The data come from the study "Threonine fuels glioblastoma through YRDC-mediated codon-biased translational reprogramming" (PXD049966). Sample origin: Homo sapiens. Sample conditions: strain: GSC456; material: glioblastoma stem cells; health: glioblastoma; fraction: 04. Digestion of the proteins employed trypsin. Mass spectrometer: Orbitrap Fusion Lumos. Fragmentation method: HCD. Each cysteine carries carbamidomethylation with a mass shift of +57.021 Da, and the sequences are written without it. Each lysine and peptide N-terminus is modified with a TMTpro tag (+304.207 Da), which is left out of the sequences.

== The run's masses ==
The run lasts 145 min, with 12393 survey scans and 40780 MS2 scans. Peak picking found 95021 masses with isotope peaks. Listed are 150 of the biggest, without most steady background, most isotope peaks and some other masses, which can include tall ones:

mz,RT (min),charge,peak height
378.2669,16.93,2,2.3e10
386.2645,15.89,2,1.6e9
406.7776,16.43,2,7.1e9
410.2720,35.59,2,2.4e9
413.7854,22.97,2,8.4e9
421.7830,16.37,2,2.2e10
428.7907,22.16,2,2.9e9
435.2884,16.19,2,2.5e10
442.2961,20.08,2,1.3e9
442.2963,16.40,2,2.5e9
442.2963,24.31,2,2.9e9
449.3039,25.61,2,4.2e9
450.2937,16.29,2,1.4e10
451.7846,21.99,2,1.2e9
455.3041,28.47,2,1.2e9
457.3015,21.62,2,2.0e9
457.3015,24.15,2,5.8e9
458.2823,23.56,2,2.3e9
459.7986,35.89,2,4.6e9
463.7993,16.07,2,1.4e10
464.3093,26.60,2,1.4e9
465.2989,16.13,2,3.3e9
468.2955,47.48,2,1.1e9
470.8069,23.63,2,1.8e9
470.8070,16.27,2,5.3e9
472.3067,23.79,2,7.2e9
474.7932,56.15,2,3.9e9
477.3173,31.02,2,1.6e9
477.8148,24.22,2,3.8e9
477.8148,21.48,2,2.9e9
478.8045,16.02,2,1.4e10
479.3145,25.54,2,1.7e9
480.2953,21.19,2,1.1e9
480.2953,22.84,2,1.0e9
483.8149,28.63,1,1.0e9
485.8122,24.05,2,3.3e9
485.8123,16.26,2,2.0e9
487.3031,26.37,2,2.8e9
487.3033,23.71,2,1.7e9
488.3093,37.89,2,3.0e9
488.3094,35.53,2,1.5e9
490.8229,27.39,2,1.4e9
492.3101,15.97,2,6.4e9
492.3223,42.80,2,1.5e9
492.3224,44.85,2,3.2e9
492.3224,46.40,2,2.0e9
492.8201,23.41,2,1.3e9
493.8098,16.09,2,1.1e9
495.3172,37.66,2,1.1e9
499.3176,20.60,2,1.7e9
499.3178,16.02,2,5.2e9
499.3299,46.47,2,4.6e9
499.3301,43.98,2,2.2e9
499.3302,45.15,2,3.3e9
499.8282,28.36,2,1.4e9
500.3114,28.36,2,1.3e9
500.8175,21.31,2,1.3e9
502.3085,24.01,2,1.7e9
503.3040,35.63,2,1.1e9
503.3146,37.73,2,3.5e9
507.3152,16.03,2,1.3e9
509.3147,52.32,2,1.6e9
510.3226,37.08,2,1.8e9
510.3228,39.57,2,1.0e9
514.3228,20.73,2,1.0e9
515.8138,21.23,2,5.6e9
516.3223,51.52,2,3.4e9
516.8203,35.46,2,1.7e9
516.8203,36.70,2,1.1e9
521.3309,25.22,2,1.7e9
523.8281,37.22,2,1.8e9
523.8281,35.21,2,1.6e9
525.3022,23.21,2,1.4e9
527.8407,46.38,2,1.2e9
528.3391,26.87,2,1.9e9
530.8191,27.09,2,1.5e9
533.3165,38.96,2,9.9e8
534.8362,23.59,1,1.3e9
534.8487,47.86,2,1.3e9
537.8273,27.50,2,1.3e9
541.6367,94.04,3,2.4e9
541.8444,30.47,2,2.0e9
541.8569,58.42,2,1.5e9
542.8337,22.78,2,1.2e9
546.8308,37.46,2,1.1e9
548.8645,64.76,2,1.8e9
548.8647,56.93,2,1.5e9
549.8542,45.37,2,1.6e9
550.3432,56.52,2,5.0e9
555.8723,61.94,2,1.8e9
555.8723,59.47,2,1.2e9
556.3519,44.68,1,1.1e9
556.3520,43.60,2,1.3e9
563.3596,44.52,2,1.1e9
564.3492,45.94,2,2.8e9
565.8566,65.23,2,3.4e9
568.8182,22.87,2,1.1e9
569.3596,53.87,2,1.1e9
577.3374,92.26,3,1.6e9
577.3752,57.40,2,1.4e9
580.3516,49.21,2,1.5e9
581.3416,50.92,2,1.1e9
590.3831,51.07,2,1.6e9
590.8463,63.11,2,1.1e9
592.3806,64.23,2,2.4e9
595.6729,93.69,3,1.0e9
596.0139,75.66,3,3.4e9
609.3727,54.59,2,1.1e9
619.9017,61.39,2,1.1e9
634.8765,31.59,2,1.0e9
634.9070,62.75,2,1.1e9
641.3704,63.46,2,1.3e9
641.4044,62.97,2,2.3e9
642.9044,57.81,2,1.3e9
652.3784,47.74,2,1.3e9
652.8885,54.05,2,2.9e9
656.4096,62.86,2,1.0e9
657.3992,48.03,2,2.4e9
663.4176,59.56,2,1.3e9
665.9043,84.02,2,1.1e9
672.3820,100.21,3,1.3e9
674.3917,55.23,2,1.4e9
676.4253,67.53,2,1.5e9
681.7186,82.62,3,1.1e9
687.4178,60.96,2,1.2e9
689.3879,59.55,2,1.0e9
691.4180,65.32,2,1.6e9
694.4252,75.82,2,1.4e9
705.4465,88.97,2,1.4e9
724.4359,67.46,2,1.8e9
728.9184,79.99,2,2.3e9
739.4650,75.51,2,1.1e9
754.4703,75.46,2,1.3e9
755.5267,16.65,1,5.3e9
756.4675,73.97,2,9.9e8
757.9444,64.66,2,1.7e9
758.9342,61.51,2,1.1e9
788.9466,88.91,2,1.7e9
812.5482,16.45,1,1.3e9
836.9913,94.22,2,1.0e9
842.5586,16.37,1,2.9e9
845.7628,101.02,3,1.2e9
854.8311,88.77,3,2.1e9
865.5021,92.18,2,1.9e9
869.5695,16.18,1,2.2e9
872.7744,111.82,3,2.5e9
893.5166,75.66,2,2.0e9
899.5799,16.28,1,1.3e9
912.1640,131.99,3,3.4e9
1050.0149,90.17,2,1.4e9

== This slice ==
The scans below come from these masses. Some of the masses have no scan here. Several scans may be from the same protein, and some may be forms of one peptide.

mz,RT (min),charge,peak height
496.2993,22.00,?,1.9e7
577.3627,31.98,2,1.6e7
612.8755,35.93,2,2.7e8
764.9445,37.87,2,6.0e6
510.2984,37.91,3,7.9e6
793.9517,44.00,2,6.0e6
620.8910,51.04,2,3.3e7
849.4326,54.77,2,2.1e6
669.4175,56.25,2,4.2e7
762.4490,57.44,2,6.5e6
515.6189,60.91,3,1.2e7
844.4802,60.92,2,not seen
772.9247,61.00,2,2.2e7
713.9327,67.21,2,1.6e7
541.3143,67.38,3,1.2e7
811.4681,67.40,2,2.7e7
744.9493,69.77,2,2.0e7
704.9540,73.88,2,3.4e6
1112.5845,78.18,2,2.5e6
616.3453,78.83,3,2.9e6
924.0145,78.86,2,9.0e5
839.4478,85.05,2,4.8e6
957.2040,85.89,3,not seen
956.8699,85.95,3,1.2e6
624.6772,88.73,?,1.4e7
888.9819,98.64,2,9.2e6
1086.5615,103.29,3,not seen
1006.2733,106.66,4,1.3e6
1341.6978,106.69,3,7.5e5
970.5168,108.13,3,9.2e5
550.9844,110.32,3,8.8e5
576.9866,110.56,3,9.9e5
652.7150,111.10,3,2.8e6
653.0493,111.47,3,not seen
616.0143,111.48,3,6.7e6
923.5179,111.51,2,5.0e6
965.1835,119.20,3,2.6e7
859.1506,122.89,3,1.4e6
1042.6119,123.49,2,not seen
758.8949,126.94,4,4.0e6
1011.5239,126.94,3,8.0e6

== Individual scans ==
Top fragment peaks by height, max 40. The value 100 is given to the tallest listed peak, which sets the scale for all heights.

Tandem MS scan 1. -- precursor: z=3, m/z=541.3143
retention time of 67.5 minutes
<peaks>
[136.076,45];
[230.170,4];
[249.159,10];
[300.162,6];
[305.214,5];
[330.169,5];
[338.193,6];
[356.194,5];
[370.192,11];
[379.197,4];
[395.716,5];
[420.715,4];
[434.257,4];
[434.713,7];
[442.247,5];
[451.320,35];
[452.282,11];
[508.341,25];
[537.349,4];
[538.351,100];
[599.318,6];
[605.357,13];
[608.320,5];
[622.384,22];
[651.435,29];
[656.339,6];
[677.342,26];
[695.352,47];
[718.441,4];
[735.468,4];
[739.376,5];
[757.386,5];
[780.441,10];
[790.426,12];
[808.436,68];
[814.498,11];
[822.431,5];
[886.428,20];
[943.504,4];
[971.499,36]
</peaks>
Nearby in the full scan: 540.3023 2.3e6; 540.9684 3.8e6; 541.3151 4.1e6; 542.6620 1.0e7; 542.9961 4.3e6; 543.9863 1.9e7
Call: ESSSIYISK 0.99
What each peak is: 451.320: y1+; 538.351: y2+; 651.435: y3+; 814.498: y4+; 434.257: b1+; 608.320: b3+; 695.352: b4+; 808.436: b5+; 971.499: b6+; 677.342: b4-H2O+; 790.426: b5-H2O+; 780.441: a5+; 943.504: a6+; 136.076: Y immonium; 305.214: intact tag
Probably mixed in: FM(ox)GTELNGK (3+), giving 508.341: y2+; 599.318: b2+; 622.384: y3+; 656.339: b3+; 735.468: y4+; 757.386: b4+; 886.428: b5+

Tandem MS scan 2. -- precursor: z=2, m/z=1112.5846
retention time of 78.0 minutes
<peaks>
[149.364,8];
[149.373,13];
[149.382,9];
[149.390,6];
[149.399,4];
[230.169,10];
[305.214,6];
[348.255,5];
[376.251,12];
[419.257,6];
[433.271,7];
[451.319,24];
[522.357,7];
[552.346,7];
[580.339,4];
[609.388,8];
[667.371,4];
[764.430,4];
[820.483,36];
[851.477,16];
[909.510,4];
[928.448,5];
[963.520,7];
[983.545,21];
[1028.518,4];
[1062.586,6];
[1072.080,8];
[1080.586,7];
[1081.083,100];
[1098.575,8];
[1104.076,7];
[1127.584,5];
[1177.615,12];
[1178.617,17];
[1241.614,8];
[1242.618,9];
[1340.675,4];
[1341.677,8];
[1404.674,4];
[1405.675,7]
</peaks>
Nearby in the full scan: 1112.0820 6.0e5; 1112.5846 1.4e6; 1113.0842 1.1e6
Call: AGFSGGM(ox)VVDYPNSAK 0.99
What each peak is: 451.319: y1+; 522.357: y2+; 609.388: y3+; 820.483: y5+; 983.545: y6+; 1098.575: y7+; 376.251: b1+; 433.271: b2+; 580.339: b3+; 667.371: b4+; 928.448: b7+; 1241.614: b10+; 1404.674: b11+; 963.520: b8-CH4SO+; 1062.586: b9-CH4SO+; 1177.615: b10-CH4SO+; 1340.675: b11-CH4SO+; 348.255: a1+; 552.346: a3+; 1080.586: prec-CH4SO++; 1104.076: prec-NH3++; 305.214: intact tag; 1178.617: b10-CH4SO+ isotope; 1242.618: b10+ isotope; 1405.675: b11+ isotope

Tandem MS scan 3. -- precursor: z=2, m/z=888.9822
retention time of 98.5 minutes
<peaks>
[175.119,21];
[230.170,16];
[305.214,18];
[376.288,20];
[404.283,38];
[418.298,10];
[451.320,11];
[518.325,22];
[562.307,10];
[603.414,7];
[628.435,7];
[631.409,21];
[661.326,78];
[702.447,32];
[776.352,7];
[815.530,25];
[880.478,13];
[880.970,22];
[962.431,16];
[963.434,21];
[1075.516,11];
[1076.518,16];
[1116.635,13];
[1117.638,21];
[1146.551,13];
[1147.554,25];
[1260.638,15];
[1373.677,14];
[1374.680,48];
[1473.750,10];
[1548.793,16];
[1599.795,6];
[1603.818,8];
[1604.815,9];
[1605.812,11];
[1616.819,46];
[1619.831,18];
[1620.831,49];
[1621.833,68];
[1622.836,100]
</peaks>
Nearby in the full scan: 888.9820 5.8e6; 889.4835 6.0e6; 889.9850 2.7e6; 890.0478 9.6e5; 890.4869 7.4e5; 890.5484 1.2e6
Call: VNLAIWDTAGQER 0.99
What each peak is: 175.119: y1+; 661.326: y6+; 776.352: y7+; 962.431: y8+; 1075.516: y9+; 1146.551: y10+; 1373.677: y12+; 404.283: b1+; 518.325: b2+; 631.409: b3+; 702.447: b4+; 815.530: b5+; 1116.635: b7+; 376.288: a1+; 603.414: a3+; 305.214: intact tag

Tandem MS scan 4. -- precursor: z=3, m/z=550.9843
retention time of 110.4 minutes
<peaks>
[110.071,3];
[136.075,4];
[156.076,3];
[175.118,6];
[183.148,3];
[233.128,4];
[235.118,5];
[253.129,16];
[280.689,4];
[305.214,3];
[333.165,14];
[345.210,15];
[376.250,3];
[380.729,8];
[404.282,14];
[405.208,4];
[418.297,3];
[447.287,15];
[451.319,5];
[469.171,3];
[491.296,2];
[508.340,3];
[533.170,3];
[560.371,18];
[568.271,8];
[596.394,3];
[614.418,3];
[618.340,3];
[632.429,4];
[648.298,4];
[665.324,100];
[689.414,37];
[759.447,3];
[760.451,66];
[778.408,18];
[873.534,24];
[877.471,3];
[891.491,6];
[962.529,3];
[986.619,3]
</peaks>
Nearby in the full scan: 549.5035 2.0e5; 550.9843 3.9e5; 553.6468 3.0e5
Call: AALEALLPYTER 0.99
What each peak is: 175.118: y1+; 405.208: y3+; 568.271: y4+; 665.324: y5+; 333.165: y5++; 778.408: y6+; 891.491: y7+; 962.529: y8+; 376.250: b1+; 447.287: b2+; 560.371: b3+; 689.414: b4+; 760.451: b5+; 873.534: b6+; 986.619: b7+; 648.298: y5-NH3+; 136.075: Y immonium; 305.214: intact tag

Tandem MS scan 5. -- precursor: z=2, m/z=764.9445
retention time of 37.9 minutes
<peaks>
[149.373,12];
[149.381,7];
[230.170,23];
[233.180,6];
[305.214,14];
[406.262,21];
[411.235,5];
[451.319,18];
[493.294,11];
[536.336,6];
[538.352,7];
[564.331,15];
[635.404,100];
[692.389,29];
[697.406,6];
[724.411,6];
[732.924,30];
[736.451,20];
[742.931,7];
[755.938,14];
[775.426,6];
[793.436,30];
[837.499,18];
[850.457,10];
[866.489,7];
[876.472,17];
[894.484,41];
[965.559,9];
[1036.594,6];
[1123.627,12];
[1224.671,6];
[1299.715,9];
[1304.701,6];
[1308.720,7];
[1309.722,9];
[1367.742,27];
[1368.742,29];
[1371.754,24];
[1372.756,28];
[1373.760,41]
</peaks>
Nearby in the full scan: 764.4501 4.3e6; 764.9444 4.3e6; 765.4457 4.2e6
Call: TSAQTTPSK 0.99
What each peak is: 451.319: y1+; 538.352: y2+; 635.404: y3+; 736.451: y4+; 837.499: y5+; 965.559: y6+; 1036.594: y7+; 1123.627: y8+; 406.262: b1+; 493.294: b2+; 564.331: b3+; 692.389: b4+; 793.436: b5+; 894.484: b6+; 775.426: b5-H2O+; 876.472: b6-H2O+; 536.336: a3+; 866.489: a6+; 755.938: prec-H2O++; 305.214: intact tag

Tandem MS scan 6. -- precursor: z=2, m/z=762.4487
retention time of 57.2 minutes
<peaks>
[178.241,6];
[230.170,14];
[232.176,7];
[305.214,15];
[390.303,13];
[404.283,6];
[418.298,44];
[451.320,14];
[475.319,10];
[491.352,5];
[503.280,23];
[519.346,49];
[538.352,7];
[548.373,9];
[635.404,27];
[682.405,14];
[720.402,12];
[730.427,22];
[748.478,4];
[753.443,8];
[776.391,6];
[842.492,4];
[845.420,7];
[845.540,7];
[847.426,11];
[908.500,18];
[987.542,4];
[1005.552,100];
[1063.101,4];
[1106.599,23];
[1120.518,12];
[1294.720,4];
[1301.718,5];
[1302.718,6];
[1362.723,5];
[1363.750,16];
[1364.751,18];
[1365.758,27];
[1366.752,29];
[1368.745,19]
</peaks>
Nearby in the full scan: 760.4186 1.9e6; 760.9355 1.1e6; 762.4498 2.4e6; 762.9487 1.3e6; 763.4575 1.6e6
Call: LTPPEGSSK 0.99
What each peak is: 451.320: y1+; 538.352: y2+; 682.405: y4+; 908.500: y6+; 1005.552: y7+; 503.280: y7++; 1106.599: y8+; 418.298: b1+; 519.346: b2+; 842.492: b5+; 987.542: y7-H2O+; 390.303: a1+; 491.352: a2+; 753.443: prec-H2O++; 305.214: intact tag

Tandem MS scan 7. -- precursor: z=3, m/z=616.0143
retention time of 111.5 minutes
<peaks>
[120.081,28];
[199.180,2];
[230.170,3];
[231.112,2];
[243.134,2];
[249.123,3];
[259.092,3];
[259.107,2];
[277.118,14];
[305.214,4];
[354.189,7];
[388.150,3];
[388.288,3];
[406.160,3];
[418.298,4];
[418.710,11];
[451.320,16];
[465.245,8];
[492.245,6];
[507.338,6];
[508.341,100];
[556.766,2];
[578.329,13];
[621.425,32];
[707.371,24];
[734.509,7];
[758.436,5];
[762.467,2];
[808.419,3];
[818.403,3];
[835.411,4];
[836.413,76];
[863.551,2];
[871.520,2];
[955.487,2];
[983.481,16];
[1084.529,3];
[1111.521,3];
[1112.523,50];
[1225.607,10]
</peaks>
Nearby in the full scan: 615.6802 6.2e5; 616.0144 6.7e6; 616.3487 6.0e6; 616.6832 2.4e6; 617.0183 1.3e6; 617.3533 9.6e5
Call: CLEEFELLGK 0.99
What each peak is: 451.320: y1+; 508.341: y2+; 621.425: y3+; 734.509: y4+; 863.551: y5+; 465.245: b1+; 578.329: b2+; 707.371: b3+; 836.413: b4+; 983.481: b5+; 1112.523: b6+; 1225.607: b7+; 818.403: b4-H2O+; 808.419: a4+; 955.487: a5+; 1084.529: a6+; 243.134: internal-LE; 249.123: internal-EF-CO; 259.092: internal-EE; 259.107: internal-EF-H2O; 277.118: internal-EF; 388.150: internal-EEF-H2O; 406.160: internal-EEF; 120.081: F immonium; 305.214: intact tag

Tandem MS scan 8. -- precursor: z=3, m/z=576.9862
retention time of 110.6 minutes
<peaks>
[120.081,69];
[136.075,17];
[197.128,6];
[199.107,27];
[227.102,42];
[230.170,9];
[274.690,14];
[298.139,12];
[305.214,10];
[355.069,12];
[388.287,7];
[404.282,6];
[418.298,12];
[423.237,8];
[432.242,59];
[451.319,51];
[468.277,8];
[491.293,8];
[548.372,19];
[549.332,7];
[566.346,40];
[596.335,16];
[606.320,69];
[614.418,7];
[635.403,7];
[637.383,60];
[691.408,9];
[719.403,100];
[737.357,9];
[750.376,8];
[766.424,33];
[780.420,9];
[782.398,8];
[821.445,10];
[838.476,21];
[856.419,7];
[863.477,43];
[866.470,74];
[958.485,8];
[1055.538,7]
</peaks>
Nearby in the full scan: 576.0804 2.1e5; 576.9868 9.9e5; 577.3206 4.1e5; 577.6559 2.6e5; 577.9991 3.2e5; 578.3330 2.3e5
Call: WDLFPEADK 0.99
What each peak is: 451.319: y1+; 566.346: y2+; 637.383: y3+; 766.424: y4+; 863.477: y5+; 432.242: y5++; 491.293: b1+; 606.320: b2+; 719.403: b3+; 866.470: b4+; 423.237: y5-H2O++; 691.408: a3+; 838.476: a4+; 199.107: internal-PE-CO; 227.102: internal-PE; 298.139: internal-PEA; 120.081: F immonium; 305.214: intact tag

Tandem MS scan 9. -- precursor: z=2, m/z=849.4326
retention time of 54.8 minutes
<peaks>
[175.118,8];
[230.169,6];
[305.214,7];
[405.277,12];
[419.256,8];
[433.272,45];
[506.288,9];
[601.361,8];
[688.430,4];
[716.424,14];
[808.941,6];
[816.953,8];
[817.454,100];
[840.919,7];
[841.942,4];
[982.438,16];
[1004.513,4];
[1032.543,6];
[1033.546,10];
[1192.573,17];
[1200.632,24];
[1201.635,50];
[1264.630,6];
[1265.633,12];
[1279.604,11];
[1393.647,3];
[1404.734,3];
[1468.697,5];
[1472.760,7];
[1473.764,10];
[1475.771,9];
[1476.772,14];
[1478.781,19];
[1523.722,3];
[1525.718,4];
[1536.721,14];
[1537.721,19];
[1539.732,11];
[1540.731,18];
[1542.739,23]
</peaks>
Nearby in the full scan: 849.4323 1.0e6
Call: NSPLPNCTYATR 0.90
What each peak is: 175.118: y1+; 982.438: y8+; 1192.573: y10+; 1279.604: y11+; 419.256: b1+; 506.288: b2+; 716.424: b4+; 688.430: a4+; 840.919: prec-NH3++; 305.214: intact tag

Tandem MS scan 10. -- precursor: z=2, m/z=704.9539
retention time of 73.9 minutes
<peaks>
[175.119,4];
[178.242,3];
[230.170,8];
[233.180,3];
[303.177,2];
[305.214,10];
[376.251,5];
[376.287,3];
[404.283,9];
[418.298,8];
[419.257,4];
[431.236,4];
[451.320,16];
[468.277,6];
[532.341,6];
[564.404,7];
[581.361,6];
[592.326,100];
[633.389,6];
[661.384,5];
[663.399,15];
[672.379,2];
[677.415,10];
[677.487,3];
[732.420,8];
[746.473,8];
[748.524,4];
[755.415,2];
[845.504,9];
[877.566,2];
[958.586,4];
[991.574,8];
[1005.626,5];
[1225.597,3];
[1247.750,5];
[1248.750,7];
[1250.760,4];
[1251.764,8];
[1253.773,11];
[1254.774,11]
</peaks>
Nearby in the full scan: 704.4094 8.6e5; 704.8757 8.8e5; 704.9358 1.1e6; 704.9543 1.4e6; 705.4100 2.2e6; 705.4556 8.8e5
Call: VQEAILK 0.99
What each peak is: 451.320: y1+; 564.404: y2+; 677.487: y3+; 748.524: y4+; 877.566: y5+; 1005.626: y6+; 404.283: b1+; 532.341: b2+; 661.384: b3+; 732.420: b4+; 845.504: b5+; 958.586: b6+; 376.287: a1+; 633.389: a3+; 305.214: intact tag

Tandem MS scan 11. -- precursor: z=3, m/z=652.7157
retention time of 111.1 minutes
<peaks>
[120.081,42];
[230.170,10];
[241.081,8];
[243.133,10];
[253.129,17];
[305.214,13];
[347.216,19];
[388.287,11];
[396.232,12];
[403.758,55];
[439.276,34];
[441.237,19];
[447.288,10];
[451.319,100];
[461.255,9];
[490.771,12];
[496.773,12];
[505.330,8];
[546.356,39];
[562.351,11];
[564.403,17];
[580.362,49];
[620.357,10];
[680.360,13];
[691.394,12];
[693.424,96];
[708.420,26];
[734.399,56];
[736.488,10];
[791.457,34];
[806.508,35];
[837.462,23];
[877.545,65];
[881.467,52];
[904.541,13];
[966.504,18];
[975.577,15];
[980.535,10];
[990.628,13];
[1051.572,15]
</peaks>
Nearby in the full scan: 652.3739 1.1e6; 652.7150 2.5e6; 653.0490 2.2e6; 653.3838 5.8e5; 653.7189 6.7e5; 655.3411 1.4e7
Call: AAVFLALEEQEK 0.99
What each peak is: 451.319: y1+; 580.362: y2+; 708.420: y3+; 837.462: y4+; 966.504: y5+; 447.288: b2+; 546.356: b3+; 693.424: b4+; 806.508: b5+; 877.545: b6+; 990.628: b7+; 562.351: y2-H2O+; 691.394: y3-NH3+; 243.133: internal-LE; 120.081: F immonium; 305.214: intact tag

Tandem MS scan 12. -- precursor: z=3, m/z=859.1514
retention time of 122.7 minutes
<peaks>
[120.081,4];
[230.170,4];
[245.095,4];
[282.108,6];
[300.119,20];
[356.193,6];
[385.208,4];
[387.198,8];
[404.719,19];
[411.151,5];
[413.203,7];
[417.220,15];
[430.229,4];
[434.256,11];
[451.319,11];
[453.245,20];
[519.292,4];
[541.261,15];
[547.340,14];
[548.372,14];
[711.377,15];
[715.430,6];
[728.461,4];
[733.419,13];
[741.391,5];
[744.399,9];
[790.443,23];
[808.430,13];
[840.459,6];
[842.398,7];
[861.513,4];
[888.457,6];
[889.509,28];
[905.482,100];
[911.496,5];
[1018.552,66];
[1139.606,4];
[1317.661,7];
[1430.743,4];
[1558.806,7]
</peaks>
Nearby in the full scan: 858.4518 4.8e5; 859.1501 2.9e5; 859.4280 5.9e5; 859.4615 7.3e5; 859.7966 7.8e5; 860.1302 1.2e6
Call: LEVVGLEGAIEM(ox)GQIYTK as its M+1 isotope 0.25; else EILRCEQIRELFMTK as its M+1 isotope 0.25
What each peak is (top candidate): 451.319: y1+; 715.430: y3+; 547.340: b2+

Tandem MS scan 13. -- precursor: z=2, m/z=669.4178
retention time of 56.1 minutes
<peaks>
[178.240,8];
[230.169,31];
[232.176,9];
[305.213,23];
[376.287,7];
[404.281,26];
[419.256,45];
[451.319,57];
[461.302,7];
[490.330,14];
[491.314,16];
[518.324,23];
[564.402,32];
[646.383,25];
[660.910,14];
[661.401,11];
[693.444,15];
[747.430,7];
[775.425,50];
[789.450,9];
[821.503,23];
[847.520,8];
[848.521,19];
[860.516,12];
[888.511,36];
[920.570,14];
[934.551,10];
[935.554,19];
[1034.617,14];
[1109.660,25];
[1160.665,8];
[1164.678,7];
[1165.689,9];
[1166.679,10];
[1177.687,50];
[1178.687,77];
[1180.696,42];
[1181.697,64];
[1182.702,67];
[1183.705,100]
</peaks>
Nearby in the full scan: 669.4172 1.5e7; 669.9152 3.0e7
Call: VSPEAVK 0.90
What each peak is: 451.319: y1+; 847.520: y5+; 934.551: y6+; 404.281: b1+; 491.314: b2+; 376.287: a1+; 660.910: prec-NH3++; 305.213: intact tag

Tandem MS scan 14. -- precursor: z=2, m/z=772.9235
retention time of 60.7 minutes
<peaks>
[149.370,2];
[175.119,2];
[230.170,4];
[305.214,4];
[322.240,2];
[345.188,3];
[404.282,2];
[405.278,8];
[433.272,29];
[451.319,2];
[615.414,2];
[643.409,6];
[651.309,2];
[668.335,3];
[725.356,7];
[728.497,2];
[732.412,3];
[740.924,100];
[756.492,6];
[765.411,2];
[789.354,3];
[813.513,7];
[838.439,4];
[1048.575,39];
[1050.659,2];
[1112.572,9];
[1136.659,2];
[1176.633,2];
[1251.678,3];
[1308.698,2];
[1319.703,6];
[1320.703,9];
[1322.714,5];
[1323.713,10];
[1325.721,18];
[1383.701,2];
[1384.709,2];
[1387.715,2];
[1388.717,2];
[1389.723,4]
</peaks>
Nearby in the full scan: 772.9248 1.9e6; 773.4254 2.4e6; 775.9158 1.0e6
Call: QPLLGPPESM(ox)R 0.99
What each peak is: 175.119: y1+; 789.354: y7+; 1112.572: y10+; 433.272: b1+; 643.409: b3+; 756.492: b4+; 813.513: b5+; 1136.659: b8+; 345.188: y3-CH4SO+; 668.335: y6-CH4SO+; 725.356: y7-CH4SO+; 838.439: y8-CH4SO+; 1048.575: y10-CH4SO+; 405.278: a1+; 615.414: a3+; 728.497: a4+; 740.924: prec-CH4SO++; 305.214: intact tag

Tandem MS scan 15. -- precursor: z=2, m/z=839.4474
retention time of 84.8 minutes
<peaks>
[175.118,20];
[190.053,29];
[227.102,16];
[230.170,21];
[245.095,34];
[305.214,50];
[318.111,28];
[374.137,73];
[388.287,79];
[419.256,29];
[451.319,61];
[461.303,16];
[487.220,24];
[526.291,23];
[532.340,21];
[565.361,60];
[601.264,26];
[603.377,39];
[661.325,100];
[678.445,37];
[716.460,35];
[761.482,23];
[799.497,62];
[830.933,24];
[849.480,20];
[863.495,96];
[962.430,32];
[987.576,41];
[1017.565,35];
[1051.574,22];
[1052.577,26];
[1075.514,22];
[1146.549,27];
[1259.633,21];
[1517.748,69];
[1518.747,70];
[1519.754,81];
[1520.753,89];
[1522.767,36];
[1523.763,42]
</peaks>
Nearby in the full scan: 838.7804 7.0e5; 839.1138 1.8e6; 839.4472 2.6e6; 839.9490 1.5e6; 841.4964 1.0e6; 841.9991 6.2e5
Compared with scan 3, this peptide measures about 99.07 Da lighter. Shared peaks include that scan's y1+, y6+, y8+, y9+ and y10+. Moved by the same mass: scan 3's b2+ to 419.256 (b1+ here), b3+ to 532.340 (b2+ here), b4+ to 603.377 (b3+ here), b5+ to 716.460 (b4+ here), b7+ to 1017.565 (b6+ here).
Call: NLAIWDTAGQER 0.99
What each peak is: 175.118: y1+; 661.325: y6+; 962.430: y8+; 1075.514: y9+; 1146.549: y10+; 1259.633: y11+; 419.256: b1+; 532.340: b2+; 603.377: b3+; 716.460: b4+; 1017.565: b6+; 830.933: prec-NH3++; 305.214: intact tag

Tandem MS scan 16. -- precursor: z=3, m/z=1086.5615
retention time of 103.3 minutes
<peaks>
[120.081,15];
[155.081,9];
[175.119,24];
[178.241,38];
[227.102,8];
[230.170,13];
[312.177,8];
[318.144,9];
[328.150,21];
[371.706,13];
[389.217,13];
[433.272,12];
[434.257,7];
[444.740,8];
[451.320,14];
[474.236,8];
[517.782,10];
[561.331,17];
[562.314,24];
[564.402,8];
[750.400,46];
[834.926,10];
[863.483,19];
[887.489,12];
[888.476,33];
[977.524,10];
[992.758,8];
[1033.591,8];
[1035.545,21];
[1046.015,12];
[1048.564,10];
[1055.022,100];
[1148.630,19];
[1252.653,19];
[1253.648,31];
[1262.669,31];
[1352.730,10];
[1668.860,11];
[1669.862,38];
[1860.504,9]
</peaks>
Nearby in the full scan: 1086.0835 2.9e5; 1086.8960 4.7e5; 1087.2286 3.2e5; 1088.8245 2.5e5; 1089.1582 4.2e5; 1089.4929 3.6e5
Call: QQPTQ(deam)FINPETPGYVGFANLPNQVHR 0.40; else QQ(deam)PTQFINPETPGYVGFANLPNQVHR 0.35; else Q(deam)QPTQFINPETPGYVGFANLPNQVHR 0.20
What each peak is (top candidate): 175.119: y1+; 312.177: y2+; 750.400: y6+; 863.483: y7+; 977.524: y8+; 1048.564: y9+; 1252.653: y11+; 1668.860: y15+; 834.926: y15++; 433.272: b1+; 561.331: b2+; 888.476: b5+; 1035.545: b6+; 1148.630: b7+; 1262.669: b8+; 155.081: internal-PG; 227.102: internal-PE; 318.144: internal-PGY; 328.150: internal-PTQ(deam); 474.236: internal-PGYVG; 120.081: F immonium

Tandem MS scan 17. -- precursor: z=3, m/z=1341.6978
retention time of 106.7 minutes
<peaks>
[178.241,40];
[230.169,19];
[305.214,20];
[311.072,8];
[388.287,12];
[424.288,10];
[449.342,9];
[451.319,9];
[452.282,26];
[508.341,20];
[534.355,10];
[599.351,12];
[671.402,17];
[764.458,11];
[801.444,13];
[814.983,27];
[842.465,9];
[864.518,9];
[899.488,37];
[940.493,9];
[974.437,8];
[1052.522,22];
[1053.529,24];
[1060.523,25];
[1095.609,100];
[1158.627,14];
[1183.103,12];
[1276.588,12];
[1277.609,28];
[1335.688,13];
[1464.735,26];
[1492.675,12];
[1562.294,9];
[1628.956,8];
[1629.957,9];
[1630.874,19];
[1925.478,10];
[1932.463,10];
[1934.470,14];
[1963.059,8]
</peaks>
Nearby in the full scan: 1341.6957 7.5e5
Call: FFTTGSDSESESSLSGEELVTKPVGGNYGK as its M+1 isotope 0.99
What each peak is: 451.319: y1+; 508.341: y2+; 671.402: y3+; 842.465: y5+; 899.488: y6+; 1095.609: y8+; 764.458: y9++; 1628.956: y10+; 814.983: y10++; 864.518: y11++; 452.282: b1+; 599.351: b2+; 801.444: b4+; 1060.523: b7+; 1276.588: b9+; 1492.675: b11+; 1562.294: b24++; 424.288: a1+; 1335.688: prec-NH3+++; 534.355: internal-TK; 305.214: intact tag; 1629.957: y10+ isotope

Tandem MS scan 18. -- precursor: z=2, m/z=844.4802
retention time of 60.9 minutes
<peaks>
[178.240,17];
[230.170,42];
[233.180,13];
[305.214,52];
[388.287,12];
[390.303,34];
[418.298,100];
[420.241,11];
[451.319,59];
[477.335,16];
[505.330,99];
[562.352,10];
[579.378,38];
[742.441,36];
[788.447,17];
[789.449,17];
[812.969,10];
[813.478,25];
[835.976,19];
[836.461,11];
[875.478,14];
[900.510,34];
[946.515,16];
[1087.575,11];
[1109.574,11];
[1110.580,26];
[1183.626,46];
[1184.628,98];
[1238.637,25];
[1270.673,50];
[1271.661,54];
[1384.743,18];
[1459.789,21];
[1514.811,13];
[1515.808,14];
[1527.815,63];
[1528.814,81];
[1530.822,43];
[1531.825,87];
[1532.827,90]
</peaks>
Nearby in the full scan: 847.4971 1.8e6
Call: LSPGESAYQK 0.99
What each peak is: 451.319: y1+; 579.378: y2+; 742.441: y3+; 813.478: y4+; 900.510: y5+; 1183.626: y8+; 418.298: b1+; 505.330: b2+; 788.447: b5+; 875.478: b6+; 946.515: b7+; 1109.574: b8+; 562.352: y2-NH3+; 390.303: a1+; 477.335: a2+; 305.214: intact tag

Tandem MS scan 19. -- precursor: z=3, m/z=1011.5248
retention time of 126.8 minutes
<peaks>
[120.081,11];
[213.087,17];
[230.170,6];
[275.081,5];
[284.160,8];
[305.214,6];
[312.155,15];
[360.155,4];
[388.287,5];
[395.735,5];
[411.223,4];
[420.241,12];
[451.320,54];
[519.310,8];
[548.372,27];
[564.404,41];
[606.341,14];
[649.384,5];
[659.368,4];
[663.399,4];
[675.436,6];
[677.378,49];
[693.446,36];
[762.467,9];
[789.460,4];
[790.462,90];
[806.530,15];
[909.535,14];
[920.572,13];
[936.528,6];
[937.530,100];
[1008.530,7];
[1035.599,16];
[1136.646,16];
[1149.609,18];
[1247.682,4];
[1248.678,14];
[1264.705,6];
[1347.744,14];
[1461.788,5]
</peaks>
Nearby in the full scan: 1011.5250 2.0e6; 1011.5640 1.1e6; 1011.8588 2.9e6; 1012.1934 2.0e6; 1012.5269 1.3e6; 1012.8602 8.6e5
Call: DVSALFPDVVNCM(ox)QTDNLELK 0.99
What each peak is: 451.320: y1+; 564.404: y2+; 693.446: y3+; 806.530: y4+; 920.572: y5+; 1035.599: y6+; 1136.646: y7+; 1264.705: y8+; 420.241: b1+; 519.310: b2+; 606.341: b3+; 677.378: b4+; 790.462: b5+; 937.530: b6+; 1149.609: b8+; 1248.678: b9+; 1347.744: b10+; 1461.788: b11+; 675.436: y3-H2O+; 1247.682: y8-NH3+; 659.368: b4-H2O+; 649.384: a4+; 762.467: a5+; 909.535: a6+; 213.087: internal-PD; 275.081: internal-NC; 312.155: internal-PDV; 360.155: internal-FPD; 411.223: internal-PDVV; 120.081: F immonium; 305.214: intact tag

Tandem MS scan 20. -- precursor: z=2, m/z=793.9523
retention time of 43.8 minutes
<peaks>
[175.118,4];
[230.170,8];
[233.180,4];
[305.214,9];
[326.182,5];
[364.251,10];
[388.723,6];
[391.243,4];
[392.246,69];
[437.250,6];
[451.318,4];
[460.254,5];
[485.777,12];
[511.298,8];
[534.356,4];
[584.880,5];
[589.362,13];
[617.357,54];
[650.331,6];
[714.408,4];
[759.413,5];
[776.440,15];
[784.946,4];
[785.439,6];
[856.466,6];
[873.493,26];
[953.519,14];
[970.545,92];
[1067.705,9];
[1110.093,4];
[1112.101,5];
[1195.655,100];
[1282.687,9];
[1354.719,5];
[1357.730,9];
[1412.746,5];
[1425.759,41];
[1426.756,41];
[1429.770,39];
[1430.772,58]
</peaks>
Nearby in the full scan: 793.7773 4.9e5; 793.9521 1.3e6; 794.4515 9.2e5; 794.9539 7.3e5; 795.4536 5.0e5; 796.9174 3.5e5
Call: SPQPPPPAPAPAR 0.99
What each peak is: 175.118: y1+; 511.298: y5+; 776.440: y8+; 388.723: y8++; 873.493: y9+; 437.250: y9++; 970.545: y10+; 485.777: y10++; 1195.655: y12+; 392.246: b1+; 617.357: b3+; 714.408: b4+; 326.182: y3-NH3+; 759.413: y8-NH3+; 856.466: y9-NH3+; 953.519: y10-NH3+; 364.251: a1+; 589.362: a3+; 784.946: prec-H2O++; 785.439: prec-NH3++; 460.254: internal-PPPPA; 305.214: intact tag

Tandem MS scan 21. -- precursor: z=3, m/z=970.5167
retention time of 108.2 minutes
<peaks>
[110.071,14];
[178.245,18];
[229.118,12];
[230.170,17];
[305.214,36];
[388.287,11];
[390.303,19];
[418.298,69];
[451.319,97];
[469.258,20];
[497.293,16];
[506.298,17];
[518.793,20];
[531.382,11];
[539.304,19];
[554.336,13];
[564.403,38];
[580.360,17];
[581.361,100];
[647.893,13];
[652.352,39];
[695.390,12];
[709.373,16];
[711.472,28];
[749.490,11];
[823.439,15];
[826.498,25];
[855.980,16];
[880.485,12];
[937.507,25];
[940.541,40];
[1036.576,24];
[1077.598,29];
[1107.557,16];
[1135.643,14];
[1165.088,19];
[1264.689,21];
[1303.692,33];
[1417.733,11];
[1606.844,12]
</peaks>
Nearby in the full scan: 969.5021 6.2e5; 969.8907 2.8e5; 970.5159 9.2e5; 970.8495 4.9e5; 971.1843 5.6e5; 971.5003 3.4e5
Call: LYPW(ox)GVVEVENPEHNDFLK 0.70
What each peak is: 451.319: y1+; 564.403: y2+; 711.472: y3+; 826.498: y4+; 940.541: y5+; 1077.598: y6+; 539.304: y6++; 1303.692: y8+; 652.352: y8++; 1417.733: y9+; 709.373: y9++; 1165.088: y17++; 418.298: b1+; 581.361: b2+; 880.485: b4+; 937.507: b5+; 1036.576: b6+; 1135.643: b7+; 1264.689: b8+; 1606.844: b11+; 1107.557: y16-H2O++; 390.303: a1+; 229.118: internal-VE; 110.071: H immonium; 305.214: intact tag

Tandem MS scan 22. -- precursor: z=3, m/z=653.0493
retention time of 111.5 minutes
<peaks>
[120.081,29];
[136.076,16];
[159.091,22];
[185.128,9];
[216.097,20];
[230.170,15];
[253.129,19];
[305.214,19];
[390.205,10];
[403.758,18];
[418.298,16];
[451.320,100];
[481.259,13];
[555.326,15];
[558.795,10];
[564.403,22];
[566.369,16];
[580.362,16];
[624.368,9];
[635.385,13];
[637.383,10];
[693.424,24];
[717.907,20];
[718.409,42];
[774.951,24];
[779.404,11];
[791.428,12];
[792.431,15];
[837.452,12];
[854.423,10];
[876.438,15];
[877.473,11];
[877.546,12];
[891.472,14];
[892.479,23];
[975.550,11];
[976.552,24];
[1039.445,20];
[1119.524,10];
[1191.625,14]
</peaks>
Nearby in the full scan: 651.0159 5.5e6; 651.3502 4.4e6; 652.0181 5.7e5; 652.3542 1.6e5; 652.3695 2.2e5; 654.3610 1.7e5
Call: AAVFLALEEQEK as its M+1 isotope 0.90
What each peak is: 451.320: y1+; 580.362: y2+; 693.424: b4+; 877.546: b6+; 120.081: F immonium; 305.214: intact tag

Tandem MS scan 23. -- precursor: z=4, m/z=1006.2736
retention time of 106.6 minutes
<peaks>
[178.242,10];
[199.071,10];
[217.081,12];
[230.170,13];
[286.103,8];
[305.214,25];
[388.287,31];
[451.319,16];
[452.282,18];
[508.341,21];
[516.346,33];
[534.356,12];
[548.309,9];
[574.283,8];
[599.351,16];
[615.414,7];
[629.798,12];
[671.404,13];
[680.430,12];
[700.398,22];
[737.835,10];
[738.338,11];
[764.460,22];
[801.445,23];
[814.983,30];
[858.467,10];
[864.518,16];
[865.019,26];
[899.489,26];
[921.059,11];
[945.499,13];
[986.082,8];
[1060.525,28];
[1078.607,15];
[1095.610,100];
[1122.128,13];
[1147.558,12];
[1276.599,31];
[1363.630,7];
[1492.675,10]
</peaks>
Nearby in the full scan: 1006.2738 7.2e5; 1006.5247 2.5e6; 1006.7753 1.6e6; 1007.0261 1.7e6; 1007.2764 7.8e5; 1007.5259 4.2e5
Call: FFTTGSDSESESSLSGEELVTKPVGGNYGK 0.99
What each peak is: 451.319: y1+; 508.341: y2+; 671.404: y3+; 899.489: y6+; 1095.610: y8+; 548.309: y8++; 764.460: y9++; 814.983: y10++; 864.518: y11++; 921.059: y12++; 1078.607: y15++; 1122.128: y16++; 452.282: b1+; 599.351: b2+; 700.398: b3+; 801.445: b4+; 858.467: b5+; 945.499: b6+; 1060.525: b7+; 1147.558: b8+; 1276.599: b9+; 1363.630: b10+; 1492.675: b11+; 199.071: internal-SE-H2O; 217.081: internal-SE; 516.346: internal-TK-H2O; 534.356: internal-TK; 305.214: intact tag; 865.019: y11++ isotope

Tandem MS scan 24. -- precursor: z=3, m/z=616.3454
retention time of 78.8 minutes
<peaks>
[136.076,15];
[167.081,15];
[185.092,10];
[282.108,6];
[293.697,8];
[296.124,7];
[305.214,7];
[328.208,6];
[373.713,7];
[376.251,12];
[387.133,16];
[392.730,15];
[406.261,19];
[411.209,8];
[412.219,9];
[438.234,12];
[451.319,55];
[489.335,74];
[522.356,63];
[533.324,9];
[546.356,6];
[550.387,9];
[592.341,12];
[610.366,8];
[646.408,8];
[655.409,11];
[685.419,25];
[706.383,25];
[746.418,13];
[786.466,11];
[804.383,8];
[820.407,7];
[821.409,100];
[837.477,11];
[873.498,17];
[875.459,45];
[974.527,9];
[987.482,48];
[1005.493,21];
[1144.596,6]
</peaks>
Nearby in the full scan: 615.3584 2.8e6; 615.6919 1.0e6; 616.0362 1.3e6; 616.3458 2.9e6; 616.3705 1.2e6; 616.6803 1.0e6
Call: ALPCEVSTYAK 0.99
What each peak is: 451.319: y1+; 522.356: y2+; 685.419: y3+; 786.466: y4+; 873.498: y5+; 376.251: b1+; 489.335: b2+; 746.418: b4+; 875.459: b5+; 974.527: b6+; 1144.596: b8-H2O+; 387.133: internal-PCE; 136.076: Y immonium; 305.214: intact tag

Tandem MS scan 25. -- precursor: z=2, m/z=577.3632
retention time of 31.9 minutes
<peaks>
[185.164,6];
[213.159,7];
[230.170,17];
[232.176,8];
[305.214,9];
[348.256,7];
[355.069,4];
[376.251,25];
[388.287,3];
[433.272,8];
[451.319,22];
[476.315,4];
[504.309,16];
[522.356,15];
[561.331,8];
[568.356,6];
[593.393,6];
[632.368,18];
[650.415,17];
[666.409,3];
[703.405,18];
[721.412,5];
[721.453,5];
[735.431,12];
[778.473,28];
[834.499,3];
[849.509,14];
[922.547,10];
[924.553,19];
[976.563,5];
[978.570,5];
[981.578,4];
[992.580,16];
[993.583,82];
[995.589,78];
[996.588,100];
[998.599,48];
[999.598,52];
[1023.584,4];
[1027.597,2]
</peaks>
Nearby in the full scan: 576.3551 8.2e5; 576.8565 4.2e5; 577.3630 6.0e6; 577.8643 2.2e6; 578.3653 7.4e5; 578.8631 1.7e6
Call: not identified

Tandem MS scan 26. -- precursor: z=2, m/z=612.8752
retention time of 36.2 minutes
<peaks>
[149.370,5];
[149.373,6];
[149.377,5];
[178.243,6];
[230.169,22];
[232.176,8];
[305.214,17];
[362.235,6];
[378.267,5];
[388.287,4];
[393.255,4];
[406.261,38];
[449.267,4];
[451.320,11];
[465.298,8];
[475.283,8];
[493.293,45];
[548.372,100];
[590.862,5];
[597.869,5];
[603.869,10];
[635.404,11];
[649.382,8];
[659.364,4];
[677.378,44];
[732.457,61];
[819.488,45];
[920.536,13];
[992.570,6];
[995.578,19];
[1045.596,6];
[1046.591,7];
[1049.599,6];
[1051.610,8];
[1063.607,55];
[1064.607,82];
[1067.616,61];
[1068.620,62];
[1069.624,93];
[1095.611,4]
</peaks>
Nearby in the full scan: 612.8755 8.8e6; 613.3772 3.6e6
Call: not identified

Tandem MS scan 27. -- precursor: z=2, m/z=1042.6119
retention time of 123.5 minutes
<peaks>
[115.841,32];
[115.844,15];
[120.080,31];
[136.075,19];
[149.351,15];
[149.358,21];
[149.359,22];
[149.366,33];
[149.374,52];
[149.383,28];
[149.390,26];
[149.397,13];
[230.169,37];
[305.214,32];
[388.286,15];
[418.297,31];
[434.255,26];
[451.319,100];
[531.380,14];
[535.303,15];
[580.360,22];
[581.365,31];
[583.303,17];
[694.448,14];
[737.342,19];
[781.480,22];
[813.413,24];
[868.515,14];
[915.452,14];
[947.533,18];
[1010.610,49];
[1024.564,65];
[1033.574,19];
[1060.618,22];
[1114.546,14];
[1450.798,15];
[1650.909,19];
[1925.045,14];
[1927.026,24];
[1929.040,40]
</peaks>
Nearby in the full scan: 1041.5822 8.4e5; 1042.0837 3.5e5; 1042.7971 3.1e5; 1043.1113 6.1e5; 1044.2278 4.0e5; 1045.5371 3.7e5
Call: LLTEADLIALM(ox)EK 0.99
What each peak is: 451.319: y1+; 580.360: y2+; 418.297: b1+; 531.380: b2+; 947.533: b6+; 1060.618: b7+; 1010.610: prec-CH4SO++; 305.214: intact tag

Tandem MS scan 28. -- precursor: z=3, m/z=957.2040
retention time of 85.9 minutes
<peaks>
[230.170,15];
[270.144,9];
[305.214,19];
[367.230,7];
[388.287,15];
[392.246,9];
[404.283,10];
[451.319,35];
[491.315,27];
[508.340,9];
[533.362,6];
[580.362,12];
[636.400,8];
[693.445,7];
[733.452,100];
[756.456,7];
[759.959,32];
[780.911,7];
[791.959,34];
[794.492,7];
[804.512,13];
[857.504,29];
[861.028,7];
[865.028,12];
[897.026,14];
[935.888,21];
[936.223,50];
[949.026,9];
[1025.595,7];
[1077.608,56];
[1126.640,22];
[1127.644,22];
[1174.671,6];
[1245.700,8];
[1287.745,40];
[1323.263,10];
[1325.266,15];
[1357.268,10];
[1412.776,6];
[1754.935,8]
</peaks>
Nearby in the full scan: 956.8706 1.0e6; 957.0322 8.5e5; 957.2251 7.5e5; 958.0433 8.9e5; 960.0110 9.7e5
Call: SVPPATPATPTSPATVDAAVPGAGK as its M+1 isotope 0.90
What each peak is: 451.319: y1+; 508.340: y2+; 636.400: y4+; 733.452: y5+; 367.230: y5++; 392.246: b1+; 491.315: b2+; 756.456: b5+; 857.504: b6+; 1025.595: b8+; 1126.640: b9+; 949.026: y18-H2O++; 270.144: internal-PAT; 305.214: intact tag; 1127.644: b9+ isotope

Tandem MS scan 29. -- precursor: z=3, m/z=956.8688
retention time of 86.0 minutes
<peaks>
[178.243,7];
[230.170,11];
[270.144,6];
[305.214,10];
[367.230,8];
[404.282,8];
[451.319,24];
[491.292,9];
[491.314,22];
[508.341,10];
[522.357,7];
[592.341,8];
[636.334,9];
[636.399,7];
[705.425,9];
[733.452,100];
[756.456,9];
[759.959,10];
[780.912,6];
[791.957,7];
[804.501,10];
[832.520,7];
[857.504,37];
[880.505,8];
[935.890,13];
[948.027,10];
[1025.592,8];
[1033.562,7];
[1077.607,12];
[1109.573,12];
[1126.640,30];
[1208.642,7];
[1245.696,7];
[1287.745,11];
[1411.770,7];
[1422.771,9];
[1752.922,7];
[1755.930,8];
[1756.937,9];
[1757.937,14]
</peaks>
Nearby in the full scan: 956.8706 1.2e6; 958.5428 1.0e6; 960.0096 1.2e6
Call: SVPPATPATPTSPATVDAAVPGAGK 0.90
What each peak is: 451.319: y1+; 508.341: y2+; 636.399: y4+; 733.452: y5+; 367.230: y5++; 832.520: y6+; 491.314: b2+; 756.456: b5+; 857.504: b6+; 1025.592: b8+; 1126.640: b9+; 1411.770: b12+; 270.144: internal-PAT; 305.214: intact tag

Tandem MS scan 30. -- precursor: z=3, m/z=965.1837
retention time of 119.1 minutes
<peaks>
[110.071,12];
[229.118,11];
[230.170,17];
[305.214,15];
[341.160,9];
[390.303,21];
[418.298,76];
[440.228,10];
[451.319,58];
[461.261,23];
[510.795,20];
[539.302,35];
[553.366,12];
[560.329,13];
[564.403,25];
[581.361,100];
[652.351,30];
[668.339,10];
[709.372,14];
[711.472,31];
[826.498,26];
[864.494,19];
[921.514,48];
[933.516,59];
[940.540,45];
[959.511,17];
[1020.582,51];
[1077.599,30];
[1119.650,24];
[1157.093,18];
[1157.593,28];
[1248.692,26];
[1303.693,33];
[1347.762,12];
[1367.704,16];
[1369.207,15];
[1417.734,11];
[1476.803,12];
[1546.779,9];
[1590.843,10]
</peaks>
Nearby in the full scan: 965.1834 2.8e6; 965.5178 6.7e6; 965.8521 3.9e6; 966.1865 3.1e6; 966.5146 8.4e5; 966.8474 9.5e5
Call: LYPWGVVEVENPEHNDFLK 0.99
What each peak is: 451.319: y1+; 564.403: y2+; 711.472: y3+; 826.498: y4+; 940.540: y5+; 1077.599: y6+; 539.302: y6++; 1303.693: y8+; 652.351: y8++; 1417.734: y9+; 709.372: y9++; 1546.779: y10+; 1157.093: y17++; 418.298: b1+; 581.361: b2+; 864.494: b4+; 921.514: b5+; 1020.582: b6+; 1119.650: b7+; 1248.692: b8+; 1347.762: b9+; 1476.803: b10+; 1590.843: b11+; 390.303: a1+; 553.366: a2+; 959.511: prec-NH3+++; 229.118: internal-VE; 341.160: internal-PWG; 440.228: internal-PWGV; 668.339: internal-PWGVVE; 110.071: H immonium; 305.214: intact tag; 1157.593: y17++ isotope

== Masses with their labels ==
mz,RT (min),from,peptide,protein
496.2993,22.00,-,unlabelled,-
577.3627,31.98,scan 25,unlabelled,-
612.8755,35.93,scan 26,unlabelled,-
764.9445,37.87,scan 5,TSAQTTPSK,CEP43
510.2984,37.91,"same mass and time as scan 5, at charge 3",TSAQTTPSK,CEP43
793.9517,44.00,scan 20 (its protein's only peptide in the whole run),SPQPPPPAPAPAR,VGF (rests on one peptide)
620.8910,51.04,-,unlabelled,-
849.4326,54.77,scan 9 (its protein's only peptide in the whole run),NSPLPNCTYATR,TJAP1 (rests on one peptide)
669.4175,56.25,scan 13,VSPEAVK,PPM1A
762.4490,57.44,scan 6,LTPPEGSSK,EIF3CL (or a close relative)
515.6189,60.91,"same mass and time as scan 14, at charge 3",QPLLGPPESM(ox)R,EIF3CL (or a close relative)
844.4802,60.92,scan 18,LSPGESAYQK,PPP1R18
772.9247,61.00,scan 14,QPLLGPPESM(ox)R,EIF3CL (or a close relative)
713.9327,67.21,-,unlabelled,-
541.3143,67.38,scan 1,ESSSIYISK,UGDH
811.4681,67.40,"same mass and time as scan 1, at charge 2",ESSSIYISK,UGDH
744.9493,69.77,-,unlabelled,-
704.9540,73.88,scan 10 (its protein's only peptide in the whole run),VQEAILK,ZBTB14 (rests on one peptide)
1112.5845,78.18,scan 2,AGFSGGM(ox)VVDYPNSAK,BUD23
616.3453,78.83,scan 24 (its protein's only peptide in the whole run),ALPCEVSTYAK,DGKA (rests on one peptide)
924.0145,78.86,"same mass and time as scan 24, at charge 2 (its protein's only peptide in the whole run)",ALPCEVSTYAK,DGKA (rests on one peptide)
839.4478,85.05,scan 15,NLAIWDTAGQER,RAB21
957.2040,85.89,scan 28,SVPPATPATPTSPATVDAAVPGAGK as its M+1 isotope,PPP1R18
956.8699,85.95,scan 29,SVPPATPATPTSPATVDAAVPGAGK,PPP1R18
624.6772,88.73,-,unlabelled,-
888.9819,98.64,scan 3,VNLAIWDTAGQER,RAB21
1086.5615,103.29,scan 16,QQPTQ(deam)FINPETPGYVGFANLPNQVHR (site uncertain),SEPTIN2
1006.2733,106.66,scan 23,FFTTGSDSESESSLSGEELVTKPVGGNYGK,EIF3CL (or a close relative)
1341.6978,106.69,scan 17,FFTTGSDSESESSLSGEELVTKPVGGNYGK as its M+1 isotope,EIF3CL (or a close relative)
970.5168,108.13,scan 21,LYPW(ox)GVVEVENPEHNDFLK (uncertain),"SEPTIN2, if the peptide is right"
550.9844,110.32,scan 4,AALEALLPYTER,TBL3
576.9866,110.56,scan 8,WDLFPEADK,EIF3CL (or a close relative)
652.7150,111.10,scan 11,AAVFLALEEQEK,CEP43
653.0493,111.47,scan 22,AAVFLALEEQEK as its M+1 isotope,CEP43
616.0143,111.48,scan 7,CLEEFELLGK,EIF3CL (or a close relative)
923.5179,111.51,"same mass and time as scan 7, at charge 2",CLEEFELLGK,EIF3CL (or a close relative)
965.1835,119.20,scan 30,LYPWGVVEVENPEHNDFLK,SEPTIN2
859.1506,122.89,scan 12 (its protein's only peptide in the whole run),LEVVGLEGAIEM(ox)GQIYTK as its M+1 isotope (only a guess),"DGKA, if the peptide is right (rests on one peptide)"
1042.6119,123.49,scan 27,LLTEADLIALM(ox)EK,TOP3A
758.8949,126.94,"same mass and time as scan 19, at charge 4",DVSALFPDVVNCM(ox)QTDNLELK,AP1B1
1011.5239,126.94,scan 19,DVSALFPDVVNCM(ox)QTDNLELK,AP1B1

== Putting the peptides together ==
- Scans 3 and 15: 2 peptides of Ras-related protein Rab-21 (RAB21, Q9UL25). These scans cover residues 68-80 of its 225 residues.
- Scans 5, 11 and 22: 2 peptides of Centrosomal protein 43 (CEP43, O95684). These scans cover residues 39-50 and 165-173 of its 399 residues.
- Scans 6, 7, 8, 14, 17 and 23: 5 peptides of Eukaryotic translation initiation factor 3 subunit C-like protein (EIF3CL, B5ME19). These scans cover residues 4-33, 79-88, 524-532, 725-735 and 767-775 of its 914 residues. Each could also come from a close relative.
- Scans 16 and 30: 2 peptides of Septin-2 (SEPTIN2, Q15019). These scans cover residues 4-29 and 257-275 of its 361 residues. Scan 21 may belong here too.
- Scans 18, 28 and 29: 2 peptides of Phostensin (PPP1R18, Q6NYC8). These scans cover residues 223-232 and 479-503 of its 613 residues.